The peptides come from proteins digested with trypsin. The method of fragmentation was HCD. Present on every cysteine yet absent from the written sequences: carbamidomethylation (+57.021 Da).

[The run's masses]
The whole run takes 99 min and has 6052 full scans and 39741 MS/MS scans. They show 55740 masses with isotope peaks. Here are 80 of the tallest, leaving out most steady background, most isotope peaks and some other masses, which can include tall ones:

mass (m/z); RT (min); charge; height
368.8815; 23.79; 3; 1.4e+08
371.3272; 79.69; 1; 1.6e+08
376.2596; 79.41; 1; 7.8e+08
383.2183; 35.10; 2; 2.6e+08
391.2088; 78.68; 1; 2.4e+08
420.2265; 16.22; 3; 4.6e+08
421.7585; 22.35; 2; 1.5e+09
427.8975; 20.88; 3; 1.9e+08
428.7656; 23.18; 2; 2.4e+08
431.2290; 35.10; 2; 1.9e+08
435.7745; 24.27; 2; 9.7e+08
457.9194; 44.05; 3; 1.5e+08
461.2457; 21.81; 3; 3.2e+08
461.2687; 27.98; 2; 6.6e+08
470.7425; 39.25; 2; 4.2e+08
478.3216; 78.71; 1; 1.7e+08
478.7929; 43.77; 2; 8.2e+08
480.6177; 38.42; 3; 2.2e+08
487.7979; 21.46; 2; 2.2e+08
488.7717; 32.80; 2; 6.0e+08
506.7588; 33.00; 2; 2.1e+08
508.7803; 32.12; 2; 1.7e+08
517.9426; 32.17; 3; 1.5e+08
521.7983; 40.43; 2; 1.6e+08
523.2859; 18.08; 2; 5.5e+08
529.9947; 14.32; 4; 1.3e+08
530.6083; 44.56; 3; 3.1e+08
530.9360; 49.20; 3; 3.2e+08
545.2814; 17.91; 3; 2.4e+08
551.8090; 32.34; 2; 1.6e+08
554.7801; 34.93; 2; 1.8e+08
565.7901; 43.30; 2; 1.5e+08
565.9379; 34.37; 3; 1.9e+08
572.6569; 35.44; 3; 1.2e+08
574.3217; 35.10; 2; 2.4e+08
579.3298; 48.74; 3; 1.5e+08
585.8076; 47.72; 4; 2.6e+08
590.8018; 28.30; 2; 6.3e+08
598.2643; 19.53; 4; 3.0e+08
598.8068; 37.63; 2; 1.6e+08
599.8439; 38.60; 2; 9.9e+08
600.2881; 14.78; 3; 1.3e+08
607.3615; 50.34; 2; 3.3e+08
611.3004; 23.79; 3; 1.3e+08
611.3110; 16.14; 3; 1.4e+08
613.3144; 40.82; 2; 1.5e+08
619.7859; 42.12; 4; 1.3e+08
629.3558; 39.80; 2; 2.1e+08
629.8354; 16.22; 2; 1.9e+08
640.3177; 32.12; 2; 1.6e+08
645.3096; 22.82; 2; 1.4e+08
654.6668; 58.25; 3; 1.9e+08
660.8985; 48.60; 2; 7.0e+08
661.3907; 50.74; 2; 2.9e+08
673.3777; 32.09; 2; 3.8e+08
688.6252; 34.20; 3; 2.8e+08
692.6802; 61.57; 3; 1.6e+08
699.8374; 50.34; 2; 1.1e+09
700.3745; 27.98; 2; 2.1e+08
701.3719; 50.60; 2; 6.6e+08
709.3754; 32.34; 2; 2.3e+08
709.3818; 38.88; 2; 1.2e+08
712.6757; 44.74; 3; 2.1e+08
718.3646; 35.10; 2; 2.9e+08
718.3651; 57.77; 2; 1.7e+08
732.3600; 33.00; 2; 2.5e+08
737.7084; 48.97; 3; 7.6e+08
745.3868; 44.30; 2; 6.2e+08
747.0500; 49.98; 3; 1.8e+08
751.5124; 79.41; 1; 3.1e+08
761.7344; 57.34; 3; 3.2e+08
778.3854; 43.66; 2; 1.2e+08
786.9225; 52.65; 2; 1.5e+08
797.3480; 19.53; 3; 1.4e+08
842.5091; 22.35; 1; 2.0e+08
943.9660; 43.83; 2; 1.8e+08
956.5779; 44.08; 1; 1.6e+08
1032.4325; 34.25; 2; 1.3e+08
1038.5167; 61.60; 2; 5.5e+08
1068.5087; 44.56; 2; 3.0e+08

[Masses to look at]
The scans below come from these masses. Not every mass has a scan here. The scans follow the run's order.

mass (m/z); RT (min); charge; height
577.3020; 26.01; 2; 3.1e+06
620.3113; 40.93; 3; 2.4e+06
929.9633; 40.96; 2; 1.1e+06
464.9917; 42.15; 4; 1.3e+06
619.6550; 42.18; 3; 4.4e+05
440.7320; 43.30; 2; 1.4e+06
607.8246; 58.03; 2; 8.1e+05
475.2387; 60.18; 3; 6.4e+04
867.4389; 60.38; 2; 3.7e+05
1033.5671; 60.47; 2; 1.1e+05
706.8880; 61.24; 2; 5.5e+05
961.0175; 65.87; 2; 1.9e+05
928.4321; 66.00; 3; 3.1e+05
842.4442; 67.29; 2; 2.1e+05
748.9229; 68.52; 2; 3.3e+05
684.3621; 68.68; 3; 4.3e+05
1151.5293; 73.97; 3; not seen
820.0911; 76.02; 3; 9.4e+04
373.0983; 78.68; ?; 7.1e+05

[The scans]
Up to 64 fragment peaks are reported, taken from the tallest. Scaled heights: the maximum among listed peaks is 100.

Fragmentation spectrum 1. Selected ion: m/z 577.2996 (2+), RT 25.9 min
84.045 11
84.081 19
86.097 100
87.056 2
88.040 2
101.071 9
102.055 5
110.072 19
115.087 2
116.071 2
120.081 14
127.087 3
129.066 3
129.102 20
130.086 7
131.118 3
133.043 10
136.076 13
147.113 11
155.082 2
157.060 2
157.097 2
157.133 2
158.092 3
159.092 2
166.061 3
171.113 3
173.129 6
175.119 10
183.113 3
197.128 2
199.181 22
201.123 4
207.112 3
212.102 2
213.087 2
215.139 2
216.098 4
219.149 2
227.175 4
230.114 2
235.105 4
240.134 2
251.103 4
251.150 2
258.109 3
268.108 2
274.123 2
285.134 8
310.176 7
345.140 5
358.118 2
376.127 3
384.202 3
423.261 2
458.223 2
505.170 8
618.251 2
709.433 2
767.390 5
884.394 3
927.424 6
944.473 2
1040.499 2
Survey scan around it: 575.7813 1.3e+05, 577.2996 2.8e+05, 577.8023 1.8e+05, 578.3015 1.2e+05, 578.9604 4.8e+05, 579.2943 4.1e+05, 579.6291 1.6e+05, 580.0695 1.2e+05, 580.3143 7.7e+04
Fragment annotation:
147.113 → y1
310.176 → y2
423.261 → y3
767.390 → y6
384.202 → y6(2+)
927.424 → y7
1040.499 → y8
227.175 → b2
129.102 → y1-H2O
130.086 → y1-NH3
199.181 → a2
216.098 → SQ internal
230.114 → QE-CO internal
258.109 → QE internal
274.123 → LC internal
345.140 → SQE internal
358.118 → CSQ-H2O internal
376.127 → CSQ internal
458.223 → SQEI internal
505.170 → CSQE internal
84.045 → imm E-H2O
84.081 → imm K-NH3
86.097 → imm L/I
101.071 → imm Q
102.055 → imm E
133.043 → imm C(cam)
136.076 → imm Y
Hits: {"ILCSQEIYK": "99%"}

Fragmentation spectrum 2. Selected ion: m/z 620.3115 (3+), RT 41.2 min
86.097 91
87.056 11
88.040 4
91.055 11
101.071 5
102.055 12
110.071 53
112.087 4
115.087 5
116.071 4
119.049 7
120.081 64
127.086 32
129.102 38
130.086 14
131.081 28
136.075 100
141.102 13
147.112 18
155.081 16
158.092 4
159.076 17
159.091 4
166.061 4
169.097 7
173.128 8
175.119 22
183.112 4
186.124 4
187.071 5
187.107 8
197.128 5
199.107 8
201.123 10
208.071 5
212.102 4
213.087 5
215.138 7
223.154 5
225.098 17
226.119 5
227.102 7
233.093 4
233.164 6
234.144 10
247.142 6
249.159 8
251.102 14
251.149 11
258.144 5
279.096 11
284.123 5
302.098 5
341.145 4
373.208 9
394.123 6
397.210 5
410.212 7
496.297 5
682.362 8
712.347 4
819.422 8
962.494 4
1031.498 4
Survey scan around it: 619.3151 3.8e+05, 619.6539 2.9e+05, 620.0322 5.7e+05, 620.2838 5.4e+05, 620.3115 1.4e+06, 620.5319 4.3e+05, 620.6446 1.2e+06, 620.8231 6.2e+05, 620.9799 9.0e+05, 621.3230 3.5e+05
Fragment annotation:
147.112 → y1
234.144 → y2
397.210 → y3
199.107 → y3(2+)
712.347 → y6
962.494 → y8
159.076 → b2
129.102 → y1-H2O
130.086 → y1-NH3
131.081 → a2
127.086 → GP-CO internal
141.102 → PA-CO internal
155.081 → GP internal
169.097 → PA internal
173.128 → TV-CO internal
183.112 → TV-H2O internal
187.071 → AD internal
197.128 → LT-H2O internal
201.123 → TV internal
215.138 → LT internal
223.154 → IH-CO internal
226.119 → AGP internal
233.093 → YS-H2O internal
251.102 → YS internal
251.149 → IH internal
279.096 → DY internal
284.123 → PAD internal
302.098 → DGE internal
341.145 → GPAD internal
86.097 → imm L/I
88.040 → imm D
102.055 → imm E
110.071 → imm H
136.075 → imm Y
Hits: {"SAGPADGEVIHLTVDYSK": "90%"}

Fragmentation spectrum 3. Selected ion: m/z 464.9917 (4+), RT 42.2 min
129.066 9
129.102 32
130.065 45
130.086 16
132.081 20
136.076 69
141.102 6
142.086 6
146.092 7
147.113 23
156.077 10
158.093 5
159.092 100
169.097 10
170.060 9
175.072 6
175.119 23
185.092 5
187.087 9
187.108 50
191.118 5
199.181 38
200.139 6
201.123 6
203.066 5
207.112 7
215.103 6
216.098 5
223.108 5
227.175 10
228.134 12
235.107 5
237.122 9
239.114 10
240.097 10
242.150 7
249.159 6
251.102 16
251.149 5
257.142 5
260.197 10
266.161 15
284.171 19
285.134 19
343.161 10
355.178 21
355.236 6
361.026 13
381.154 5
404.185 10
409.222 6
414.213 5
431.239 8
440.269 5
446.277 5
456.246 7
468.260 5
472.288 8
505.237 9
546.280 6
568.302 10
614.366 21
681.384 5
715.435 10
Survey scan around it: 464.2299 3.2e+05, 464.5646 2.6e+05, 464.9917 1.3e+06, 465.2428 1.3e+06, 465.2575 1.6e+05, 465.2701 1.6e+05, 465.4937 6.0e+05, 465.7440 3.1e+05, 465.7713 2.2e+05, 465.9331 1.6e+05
Fragment annotation:
147.113 → y1
284.171 → y2
431.239 → y3
568.302 → y4
681.384 → y5
227.175 → b2
355.236 → b3
129.102 → y1-H2O
130.086 → y1-NH3
266.161 → y2-H2O
414.213 → y3-NH3
199.181 → a2
136.076 → imm Y
159.092 → imm W
Hits: {"LIQQWNETYLHFHK": "99%"}

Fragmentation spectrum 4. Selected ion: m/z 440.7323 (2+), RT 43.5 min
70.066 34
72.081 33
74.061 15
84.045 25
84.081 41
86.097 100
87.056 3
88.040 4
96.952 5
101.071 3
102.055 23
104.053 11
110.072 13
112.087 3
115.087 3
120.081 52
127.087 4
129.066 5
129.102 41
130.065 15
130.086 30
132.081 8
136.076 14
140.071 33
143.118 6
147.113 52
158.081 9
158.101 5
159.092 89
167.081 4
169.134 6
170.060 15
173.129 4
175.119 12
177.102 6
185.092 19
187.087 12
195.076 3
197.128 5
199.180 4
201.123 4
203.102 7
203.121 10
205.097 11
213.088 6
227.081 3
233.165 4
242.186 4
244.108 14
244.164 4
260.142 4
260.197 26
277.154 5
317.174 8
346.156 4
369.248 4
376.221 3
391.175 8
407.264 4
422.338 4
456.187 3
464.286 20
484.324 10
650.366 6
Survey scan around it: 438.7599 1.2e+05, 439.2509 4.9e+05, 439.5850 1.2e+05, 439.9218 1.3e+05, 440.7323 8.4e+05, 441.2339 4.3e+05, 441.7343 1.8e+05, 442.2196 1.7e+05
Fragment annotation:
147.113 → y1
260.197 → y2
407.264 → y3
464.286 → y4
650.366 → y5
129.102 → y1-H2O
130.086 → y1-NH3
242.186 → y2-H2O
317.174 → y5-NH3(2+)
213.088 → b2-H2O
456.187 → b4-H2O
102.055 → a1
203.102 → a2
177.102 → GF-CO internal
205.097 → GF internal
244.108 → WG internal
391.175 → WGF internal
74.061 → imm T
84.045 → imm E-H2O
84.081 → imm K-NH3
86.097 → imm L/I
120.081 → imm F
159.092 → imm W
Hits: {"ETWGFLK": "98%"}

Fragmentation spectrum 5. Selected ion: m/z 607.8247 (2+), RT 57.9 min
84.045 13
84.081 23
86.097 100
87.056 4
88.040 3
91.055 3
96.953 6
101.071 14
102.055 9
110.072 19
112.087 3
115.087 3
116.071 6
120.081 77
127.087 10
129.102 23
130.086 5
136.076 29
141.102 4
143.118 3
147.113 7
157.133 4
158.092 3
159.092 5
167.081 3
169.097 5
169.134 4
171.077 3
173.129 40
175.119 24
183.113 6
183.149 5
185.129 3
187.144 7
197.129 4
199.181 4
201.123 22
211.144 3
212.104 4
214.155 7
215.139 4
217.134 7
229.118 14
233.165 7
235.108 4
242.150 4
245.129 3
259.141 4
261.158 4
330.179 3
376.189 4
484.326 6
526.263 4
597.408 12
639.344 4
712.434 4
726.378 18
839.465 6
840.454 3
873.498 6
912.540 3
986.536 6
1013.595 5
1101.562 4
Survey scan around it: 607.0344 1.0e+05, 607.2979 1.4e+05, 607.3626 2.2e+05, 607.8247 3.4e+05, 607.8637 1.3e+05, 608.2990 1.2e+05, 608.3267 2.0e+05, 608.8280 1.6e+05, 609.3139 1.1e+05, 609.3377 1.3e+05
Fragment annotation:
175.119 → y1
526.263 → y4
639.344 → y5
726.378 → y6
839.465 → y7
986.536 → y8
1101.562 → y9
229.118 → b2
376.189 → b3
158.092 → y1-NH3
259.141 → y2-NH3
201.123 → a2
233.165 → FL-CO internal
261.158 → FL internal
86.097 → imm L/I
88.040 → imm D
112.087 → imm R-NH3
120.081 → imm F
136.076 → imm Y
Hits: {"IDFLSLSYTR": "99%"}

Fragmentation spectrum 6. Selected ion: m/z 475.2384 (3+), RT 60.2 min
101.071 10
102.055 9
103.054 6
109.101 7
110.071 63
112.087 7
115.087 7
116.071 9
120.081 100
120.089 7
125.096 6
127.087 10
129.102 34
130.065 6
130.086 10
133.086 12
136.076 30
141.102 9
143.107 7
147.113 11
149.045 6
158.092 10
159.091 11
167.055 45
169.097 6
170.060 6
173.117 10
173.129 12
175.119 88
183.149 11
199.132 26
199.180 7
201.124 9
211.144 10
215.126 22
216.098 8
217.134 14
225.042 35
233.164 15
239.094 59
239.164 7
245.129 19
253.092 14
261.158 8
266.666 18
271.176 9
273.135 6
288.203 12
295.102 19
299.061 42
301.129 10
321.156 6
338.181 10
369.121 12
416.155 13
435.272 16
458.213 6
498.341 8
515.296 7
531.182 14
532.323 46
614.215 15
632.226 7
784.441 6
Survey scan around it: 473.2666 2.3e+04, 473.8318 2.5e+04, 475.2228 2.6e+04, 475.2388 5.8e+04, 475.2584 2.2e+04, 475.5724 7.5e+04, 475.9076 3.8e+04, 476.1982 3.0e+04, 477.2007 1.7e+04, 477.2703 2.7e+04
Fragment annotation:
175.119 → y1
288.203 → y2
435.272 → y3
532.323 → y4
266.666 → y4(2+)
416.155 → b3
531.182 → b4
632.226 → b5
158.092 → y1-NH3
271.176 → y2-NH3
515.296 → y4-NH3
614.215 → b5-H2O
183.149 → IP-CO internal
211.144 → IP internal
217.134 → PF-CO internal
233.164 → FI-CO internal
245.129 → PF internal
253.092 → HD internal
261.158 → FI internal
273.135 → YH-CO internal
301.129 → YH internal
110.071 → imm H
112.087 → imm R-NH3
120.081 → imm F
136.076 → imm Y
Hits: {"DYHDTFIPFLR": "99%"}

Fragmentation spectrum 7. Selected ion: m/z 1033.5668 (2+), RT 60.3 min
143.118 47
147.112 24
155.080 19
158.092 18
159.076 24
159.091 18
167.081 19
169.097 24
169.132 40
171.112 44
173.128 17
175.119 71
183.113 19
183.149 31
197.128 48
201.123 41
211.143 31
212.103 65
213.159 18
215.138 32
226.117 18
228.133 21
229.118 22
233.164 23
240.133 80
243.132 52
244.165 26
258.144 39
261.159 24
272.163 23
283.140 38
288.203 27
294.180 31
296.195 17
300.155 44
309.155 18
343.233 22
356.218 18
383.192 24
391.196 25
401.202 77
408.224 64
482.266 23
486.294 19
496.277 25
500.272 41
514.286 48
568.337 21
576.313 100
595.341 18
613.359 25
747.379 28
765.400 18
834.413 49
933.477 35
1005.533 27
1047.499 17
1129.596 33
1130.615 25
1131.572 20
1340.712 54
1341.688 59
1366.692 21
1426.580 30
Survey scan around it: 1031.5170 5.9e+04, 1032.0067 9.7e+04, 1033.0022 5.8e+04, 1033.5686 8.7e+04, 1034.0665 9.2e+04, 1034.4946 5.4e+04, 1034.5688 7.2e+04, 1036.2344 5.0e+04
Fragment annotation:
147.112 → y1
294.180 → y2
408.224 → y3
576.313 → y5
747.379 → y7
834.413 → y8
933.477 → y9
1129.596 → y11
1340.712 → y13
201.123 → b2
258.144 → b3
500.272 → b5
613.359 → b6
391.196 → y3-NH3
183.113 → b2-H2O
240.133 → b3-H2O
482.266 → b5-H2O
595.341 → b6-H2O
173.128 → a2
283.140 → NPA internal
296.195 → PVV internal
300.155 → GIE internal
309.155 → PNP internal
356.218 → IEI internal
401.202 → TGIE internal
Hits: {"VTGIEILPNPVVSGNPANFK": "99%"}

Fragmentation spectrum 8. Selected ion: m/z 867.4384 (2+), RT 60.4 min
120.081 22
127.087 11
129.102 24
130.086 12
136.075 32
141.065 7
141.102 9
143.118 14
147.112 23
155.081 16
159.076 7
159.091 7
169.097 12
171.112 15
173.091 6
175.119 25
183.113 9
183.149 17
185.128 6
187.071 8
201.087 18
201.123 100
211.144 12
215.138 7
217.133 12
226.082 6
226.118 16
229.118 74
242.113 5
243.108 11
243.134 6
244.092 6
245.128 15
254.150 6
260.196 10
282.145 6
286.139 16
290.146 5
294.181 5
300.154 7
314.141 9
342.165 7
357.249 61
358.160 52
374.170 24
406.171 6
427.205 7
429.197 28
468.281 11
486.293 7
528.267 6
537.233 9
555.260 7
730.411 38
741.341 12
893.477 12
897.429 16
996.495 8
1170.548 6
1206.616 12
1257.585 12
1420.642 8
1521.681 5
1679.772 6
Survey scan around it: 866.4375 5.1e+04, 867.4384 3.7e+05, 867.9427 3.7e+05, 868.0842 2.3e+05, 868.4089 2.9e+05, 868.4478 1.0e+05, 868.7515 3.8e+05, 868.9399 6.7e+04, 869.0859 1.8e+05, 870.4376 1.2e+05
Fragment annotation:
147.112 → y1
260.196 → y2
357.249 → y3
486.293 → y4
730.411 → y6
893.477 → y7
1206.616 → y10
229.118 → b2
358.160 → b3
429.197 → b4
528.267 → b5
129.102 → y1-H2O
130.086 → y1-NH3
468.281 → y4-H2O
201.123 → a2
143.118 → AV-CO internal
171.112 → AV internal
173.091 → EA-CO internal
183.149 → PL-CO internal
201.087 → EA internal
211.144 → PL internal
215.138 → LE-CO internal
217.133 → PF-CO internal
243.108 → NQ internal
243.134 → LE internal
245.128 → PF internal
282.145 → EAV-H2O internal
300.154 → EAV internal
374.170 → PFE internal
406.171 → NQY internal
537.233 → YPFE internal
120.081 → imm F
136.075 → imm Y
Hits: {"DLEAVANQYPFEPLK": "99%"}

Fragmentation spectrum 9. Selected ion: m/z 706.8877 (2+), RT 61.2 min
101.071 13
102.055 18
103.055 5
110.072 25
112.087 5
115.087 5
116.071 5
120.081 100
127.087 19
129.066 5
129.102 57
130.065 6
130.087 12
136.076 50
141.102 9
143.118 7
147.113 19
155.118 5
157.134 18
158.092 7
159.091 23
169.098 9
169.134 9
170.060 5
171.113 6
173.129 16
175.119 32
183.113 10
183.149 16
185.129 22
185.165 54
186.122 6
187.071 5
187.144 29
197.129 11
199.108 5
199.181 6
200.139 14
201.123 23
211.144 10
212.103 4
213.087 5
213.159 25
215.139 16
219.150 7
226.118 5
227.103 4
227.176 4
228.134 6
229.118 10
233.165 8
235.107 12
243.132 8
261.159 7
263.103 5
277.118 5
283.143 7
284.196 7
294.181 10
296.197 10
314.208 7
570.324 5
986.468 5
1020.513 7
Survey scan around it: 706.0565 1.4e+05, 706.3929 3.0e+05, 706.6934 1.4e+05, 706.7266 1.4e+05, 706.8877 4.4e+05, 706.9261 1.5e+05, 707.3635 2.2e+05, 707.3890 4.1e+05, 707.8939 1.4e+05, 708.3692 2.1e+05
Fragment annotation:
147.113 → y1
294.181 → y2
570.324 → y4
201.123 → b2
314.208 → b3
129.102 → y1-H2O
130.087 → y1-NH3
183.113 → b2-H2O
296.197 → b3-H2O
173.129 → a2
102.055 → imm E
120.081 → imm F
136.076 → imm Y
Hits: {"SIIIDATEYIFK": "85%", "another sequence or form": "15%"}

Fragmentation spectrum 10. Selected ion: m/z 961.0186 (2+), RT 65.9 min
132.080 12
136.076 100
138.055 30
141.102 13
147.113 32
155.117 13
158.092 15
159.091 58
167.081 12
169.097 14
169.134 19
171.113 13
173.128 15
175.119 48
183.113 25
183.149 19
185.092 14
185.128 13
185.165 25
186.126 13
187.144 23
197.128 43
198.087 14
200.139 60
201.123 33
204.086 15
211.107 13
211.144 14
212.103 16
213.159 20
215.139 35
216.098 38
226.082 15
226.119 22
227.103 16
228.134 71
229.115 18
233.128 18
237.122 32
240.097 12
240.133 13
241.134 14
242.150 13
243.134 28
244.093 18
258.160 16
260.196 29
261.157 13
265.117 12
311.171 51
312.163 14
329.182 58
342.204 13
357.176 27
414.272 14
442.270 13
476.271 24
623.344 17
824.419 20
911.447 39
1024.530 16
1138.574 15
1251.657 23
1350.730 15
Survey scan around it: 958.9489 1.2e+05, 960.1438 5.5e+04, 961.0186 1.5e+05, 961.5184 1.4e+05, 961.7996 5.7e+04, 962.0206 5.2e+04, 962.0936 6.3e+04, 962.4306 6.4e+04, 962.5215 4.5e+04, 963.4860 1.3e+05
Fragment annotation:
147.113 → y1
260.196 → y2
476.271 → y4
623.344 → y5
824.419 → y7
911.447 → y8
1024.530 → y9
1138.574 → y10
1251.657 → y11
1350.730 → y12
215.139 → b2
329.182 → b3
442.270 → b4
197.128 → b2-H2O
311.171 → b3-H2O
187.144 → a2
414.272 → a4
342.204 → LEV internal
357.176 → NLE internal
Hits: {"LTNLEVLNLSSNFTDLK": "99%"}

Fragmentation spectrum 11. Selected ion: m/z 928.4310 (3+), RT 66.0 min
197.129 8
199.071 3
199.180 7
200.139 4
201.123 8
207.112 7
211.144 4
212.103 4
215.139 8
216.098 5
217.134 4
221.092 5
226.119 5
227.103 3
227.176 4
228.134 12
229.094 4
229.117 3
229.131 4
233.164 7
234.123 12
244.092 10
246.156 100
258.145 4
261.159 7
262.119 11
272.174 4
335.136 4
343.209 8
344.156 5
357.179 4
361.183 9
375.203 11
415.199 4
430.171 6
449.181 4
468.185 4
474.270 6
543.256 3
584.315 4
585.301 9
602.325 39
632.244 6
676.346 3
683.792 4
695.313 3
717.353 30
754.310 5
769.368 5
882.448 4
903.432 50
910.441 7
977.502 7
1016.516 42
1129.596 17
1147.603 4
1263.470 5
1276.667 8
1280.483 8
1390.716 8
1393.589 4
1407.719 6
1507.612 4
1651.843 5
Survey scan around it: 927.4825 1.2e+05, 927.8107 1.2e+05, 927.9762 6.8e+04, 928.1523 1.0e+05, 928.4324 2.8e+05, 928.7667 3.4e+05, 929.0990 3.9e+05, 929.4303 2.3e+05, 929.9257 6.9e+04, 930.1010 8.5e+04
Fragment annotation:
246.156 → y2
361.183 → y3
474.270 → y4
602.325 → y5
717.353 → y6
903.432 → y7
1016.516 → y8
1129.596 → y9
1276.667 → y10
1390.716 → y11
221.092 → b2
335.136 → b3
449.181 → b4
1280.483 → b12
1393.589 → b13
1507.612 → b14
754.310 → b14(2+)
229.131 → y2-NH3
344.156 → y3-NH3
584.315 → y5-H2O
585.301 → y5-NH3
632.244 → b6-H2O
1263.470 → b12-NH3
199.180 → LL-CO internal
200.139 → IN-CO internal
201.123 → LD-CO internal
216.098 → DQ-CO internal
227.176 → LL internal
228.134 → IN internal
229.094 → NN internal
229.117 → LD internal
233.164 → FL-CO internal
234.123 → NF-CO internal
244.092 → DQ internal
261.159 → FL internal
262.119 → NF internal
357.179 → DQL internal
375.203 → INF internal
415.199 → LWD internal
430.171 → WDQ internal
543.256 → LWDQ internal
Hits: {"YGNNNSYGHDSAINFLLWDQLDAR": "99%"}

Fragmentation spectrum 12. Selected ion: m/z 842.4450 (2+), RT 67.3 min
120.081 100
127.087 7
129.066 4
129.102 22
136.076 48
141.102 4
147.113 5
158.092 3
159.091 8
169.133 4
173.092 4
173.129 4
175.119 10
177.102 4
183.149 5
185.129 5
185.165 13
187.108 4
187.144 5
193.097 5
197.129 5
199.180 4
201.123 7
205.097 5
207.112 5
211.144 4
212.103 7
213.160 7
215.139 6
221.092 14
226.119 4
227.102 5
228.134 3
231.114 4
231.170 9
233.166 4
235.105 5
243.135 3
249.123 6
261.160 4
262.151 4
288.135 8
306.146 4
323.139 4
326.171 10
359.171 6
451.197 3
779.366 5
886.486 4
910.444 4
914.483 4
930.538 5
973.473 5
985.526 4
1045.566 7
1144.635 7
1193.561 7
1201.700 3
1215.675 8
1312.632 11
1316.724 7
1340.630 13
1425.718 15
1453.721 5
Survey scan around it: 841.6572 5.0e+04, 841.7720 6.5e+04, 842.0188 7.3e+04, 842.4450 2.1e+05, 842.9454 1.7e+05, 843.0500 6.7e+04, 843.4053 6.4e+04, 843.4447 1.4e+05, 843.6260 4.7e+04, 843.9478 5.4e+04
Fragment annotation:
231.170 → y2
930.538 → y8
1045.566 → y9
1144.635 → y10
1215.675 → y11
1316.724 → y12
221.092 → b2
910.444 → b8
1193.561 → b11
1340.630 → b12
1453.721 → b13
213.160 → y2-H2O
451.197 → b4-H2O
193.097 → a2
1312.632 → a12
1425.718 → a13
173.092 → TA internal
177.102 → GF-CO internal
205.097 → GF internal
227.102 → PE internal
231.114 → FT-H2O internal
233.166 → FL-CO internal
249.123 → FT internal
261.160 → FL internal
288.135 → GFT-H2O internal
306.146 → GFT internal
120.081 → imm F
136.076 → imm Y
Hits: {"YGFTAVDRPEGFLVL": "99%"}

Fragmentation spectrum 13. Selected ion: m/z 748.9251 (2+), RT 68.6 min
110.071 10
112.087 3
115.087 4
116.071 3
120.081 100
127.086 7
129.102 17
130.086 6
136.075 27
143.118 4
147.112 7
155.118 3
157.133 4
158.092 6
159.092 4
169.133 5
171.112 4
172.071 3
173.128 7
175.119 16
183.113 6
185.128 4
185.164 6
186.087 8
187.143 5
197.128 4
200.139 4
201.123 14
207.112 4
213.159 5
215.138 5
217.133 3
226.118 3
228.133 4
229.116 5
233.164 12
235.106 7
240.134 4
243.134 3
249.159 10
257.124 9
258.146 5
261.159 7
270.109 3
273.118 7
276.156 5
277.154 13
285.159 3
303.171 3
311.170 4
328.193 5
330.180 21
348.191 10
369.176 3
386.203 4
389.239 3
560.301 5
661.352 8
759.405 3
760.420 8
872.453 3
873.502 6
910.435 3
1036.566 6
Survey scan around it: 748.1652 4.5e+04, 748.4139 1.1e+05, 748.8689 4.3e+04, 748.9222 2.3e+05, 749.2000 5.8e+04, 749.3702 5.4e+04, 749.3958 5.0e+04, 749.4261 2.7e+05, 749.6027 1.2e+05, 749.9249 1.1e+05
Fragment annotation:
147.112 → y1
276.156 → y2
389.239 → y3
560.301 → y5
661.352 → y6
760.420 → y7
873.502 → y8
1036.566 → y9
201.123 → b2
348.191 → b3
129.102 → y1-H2O
130.086 → y1-NH3
258.146 → y2-H2O
183.113 → b2-H2O
330.180 → b3-H2O
173.128 → a2
172.071 → GN internal
185.164 → LV-CO internal
200.139 → NL-CO internal
207.112 → SF-CO internal
213.159 → LV internal
215.138 → LE-CO internal
228.133 → NL internal
233.164 → FL-CO internal
235.106 → SF internal
243.134 → LE internal
249.159 → LY-CO internal
261.159 → FL internal
273.118 → TGN internal
277.154 → LY internal
386.203 → TGNL internal
120.081 → imm F
136.075 → imm Y
Hits: {"LSFLYLVTGNLEK": "99%"}

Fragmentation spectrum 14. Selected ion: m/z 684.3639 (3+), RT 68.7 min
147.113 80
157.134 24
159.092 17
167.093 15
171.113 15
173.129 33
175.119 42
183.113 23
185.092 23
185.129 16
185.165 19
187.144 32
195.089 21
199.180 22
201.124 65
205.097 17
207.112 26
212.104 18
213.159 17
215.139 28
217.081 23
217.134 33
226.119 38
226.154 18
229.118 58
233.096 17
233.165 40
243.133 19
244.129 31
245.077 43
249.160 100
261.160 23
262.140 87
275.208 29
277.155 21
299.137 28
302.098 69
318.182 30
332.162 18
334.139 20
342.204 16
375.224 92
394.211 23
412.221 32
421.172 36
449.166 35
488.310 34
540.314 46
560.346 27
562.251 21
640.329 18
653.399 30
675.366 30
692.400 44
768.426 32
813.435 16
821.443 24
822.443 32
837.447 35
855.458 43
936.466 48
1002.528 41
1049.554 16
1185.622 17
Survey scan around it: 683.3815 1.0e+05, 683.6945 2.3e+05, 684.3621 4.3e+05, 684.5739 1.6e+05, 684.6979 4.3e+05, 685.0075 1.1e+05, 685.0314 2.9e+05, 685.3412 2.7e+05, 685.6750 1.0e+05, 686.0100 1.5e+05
Fragment annotation:
147.113 → y1
262.140 → y2
375.224 → y3
488.310 → y4
692.400 → y6
821.443 → y7
936.466 → y8
1049.554 → y9
226.154 → b2
540.314 → b6
653.399 → b7
768.426 → b8
855.458 → b9
1002.528 → b10
244.129 → y2-H2O
675.366 → y6-NH3
837.447 → b9-H2O
212.104 → PGG internal
299.137 → PGGS internal
302.098 → DEG internal
318.182 → GFI internal
334.139 → EGF internal
342.204 → LID internal
412.221 → PGGSL internal
449.166 → DEGF internal
Hits: {"KPGGSLIDSFLDEGFILDK": "85%", "IPGGSLKDSFLDEGFILDK": "10%"}
The fragments do not clearly separate these candidates.

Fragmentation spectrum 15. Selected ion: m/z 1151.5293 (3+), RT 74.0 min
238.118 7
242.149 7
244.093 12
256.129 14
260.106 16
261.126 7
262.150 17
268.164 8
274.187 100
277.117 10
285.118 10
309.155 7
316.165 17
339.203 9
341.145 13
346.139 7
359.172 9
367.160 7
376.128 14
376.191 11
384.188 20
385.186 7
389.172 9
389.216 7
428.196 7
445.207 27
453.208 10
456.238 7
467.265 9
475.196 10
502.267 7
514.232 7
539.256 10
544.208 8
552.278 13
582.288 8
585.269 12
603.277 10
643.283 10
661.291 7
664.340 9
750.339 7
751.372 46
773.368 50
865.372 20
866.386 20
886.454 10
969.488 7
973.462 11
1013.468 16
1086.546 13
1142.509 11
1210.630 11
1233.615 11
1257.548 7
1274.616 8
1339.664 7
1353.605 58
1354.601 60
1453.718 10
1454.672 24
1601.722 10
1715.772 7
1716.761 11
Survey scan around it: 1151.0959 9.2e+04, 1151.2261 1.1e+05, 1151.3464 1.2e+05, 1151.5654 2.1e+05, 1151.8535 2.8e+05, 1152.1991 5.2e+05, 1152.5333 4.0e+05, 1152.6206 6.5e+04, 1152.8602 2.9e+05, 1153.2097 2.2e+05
Fragment annotation:
274.187 → y2
389.216 → y3
664.340 → y5
751.372 → y6
376.191 → y6(2+)
1013.468 → y8
1142.509 → y9
1353.605 → y11
1601.722 → y13
1715.772 → y14
661.291 → b6
256.129 → b3-H2O
384.188 → b4-H2O
643.283 → b6-H2O
268.164 → VPA internal
316.165 → PAF internal
341.145 → PNE internal
359.172 → CVV internal
376.128 → SQC internal
445.207 → PAFE internal
475.196 → VSQC internal
603.277 → PAFESA internal
1354.601 → y11+i
1716.761 → y14+i
Hits: {"SVSQCVVPAFESAFDLNFTPNEFDSFQDVR": "90%"}

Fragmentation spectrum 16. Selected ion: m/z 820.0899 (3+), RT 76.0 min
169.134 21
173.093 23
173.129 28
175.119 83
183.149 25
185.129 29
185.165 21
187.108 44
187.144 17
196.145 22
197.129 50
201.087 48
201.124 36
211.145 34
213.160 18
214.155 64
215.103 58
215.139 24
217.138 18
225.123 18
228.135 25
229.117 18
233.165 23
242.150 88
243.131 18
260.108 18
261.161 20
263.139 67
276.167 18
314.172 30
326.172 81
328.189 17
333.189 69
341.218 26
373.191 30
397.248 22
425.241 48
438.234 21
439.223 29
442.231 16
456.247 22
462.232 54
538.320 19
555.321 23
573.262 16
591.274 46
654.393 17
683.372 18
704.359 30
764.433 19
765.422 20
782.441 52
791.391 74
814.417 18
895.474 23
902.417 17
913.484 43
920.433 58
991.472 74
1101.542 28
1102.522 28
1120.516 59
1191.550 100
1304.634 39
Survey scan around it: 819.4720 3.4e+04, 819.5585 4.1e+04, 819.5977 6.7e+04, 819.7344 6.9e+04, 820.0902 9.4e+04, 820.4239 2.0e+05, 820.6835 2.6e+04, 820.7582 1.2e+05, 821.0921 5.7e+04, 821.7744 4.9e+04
Fragment annotation:
175.119 → y1
276.167 → y2
333.189 → y3
462.232 → y4
591.274 → y5
704.359 → y6
791.391 → y7
920.433 → y8
991.472 → y9
1120.516 → y10
1191.550 → y11
1304.634 → y12
242.150 → b2
341.218 → b3
456.247 → b4
782.441 → b8
913.484 → b9
573.262 → y5-H2O
902.417 → y8-H2O
225.123 → b2-NH3
438.234 → b4-H2O
439.223 → b4-NH3
764.433 → b8-H2O
765.422 → b8-NH3
895.474 → b9-H2O
214.155 → a2
814.417 → precursor-NH3(3+)
173.093 → AE-CO internal
173.129 → SL-CO internal
185.129 → IA internal
185.165 → IV-CO internal
187.108 → VD-CO internal
201.087 → AE internal
201.124 → SL internal
213.160 → IV internal
215.103 → VD internal
228.135 → VGA internal
260.108 → GAM internal
314.172 → VDV internal
328.189 → IVD internal
373.191 → MLQ internal
442.231 → QIAE internal
Hits: {"QIVDVVGAMLQIAEAESLEEGTR": "50%", "QLVDVVGAMLQIAEAESLEEGTR": "50%"}
Mass alone cannot separate the I and L versions.

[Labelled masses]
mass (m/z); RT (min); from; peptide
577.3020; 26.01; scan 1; ILCSQEIYK
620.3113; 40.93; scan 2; SAGPADGEVIHLTVDYSK
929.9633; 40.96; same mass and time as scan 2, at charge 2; SAGPADGEVIHLTVDYSK
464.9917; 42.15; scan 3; LIQQWNETYLHFHK
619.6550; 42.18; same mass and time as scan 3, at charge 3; LIQQWNETYLHFHK
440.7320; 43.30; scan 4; ETWGFLK
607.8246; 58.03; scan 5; IDFLSLSYTR
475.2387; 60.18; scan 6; DYHDTFIPFLR
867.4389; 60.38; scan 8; DLEAVANQYPFEPLK
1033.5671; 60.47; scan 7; VTGIEILPNPVVSGNPANFK
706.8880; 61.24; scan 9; SIIIDATEYIFK
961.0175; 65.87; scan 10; LTNLEVLNLSSNFTDLK
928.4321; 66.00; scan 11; YGNNNSYGHDSAINFLLWDQLDAR
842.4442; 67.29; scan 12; YGFTAVDRPEGFLVL
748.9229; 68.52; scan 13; LSFLYLVTGNLEK
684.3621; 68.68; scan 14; KPGGSLIDSFLDEGFILDK
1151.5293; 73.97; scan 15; SVSQCVVPAFESAFDLNFTPNEFDSFQDVR
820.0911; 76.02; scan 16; QIVDVVGAMLQIAEAESLEEGTR (I or L uncertain)
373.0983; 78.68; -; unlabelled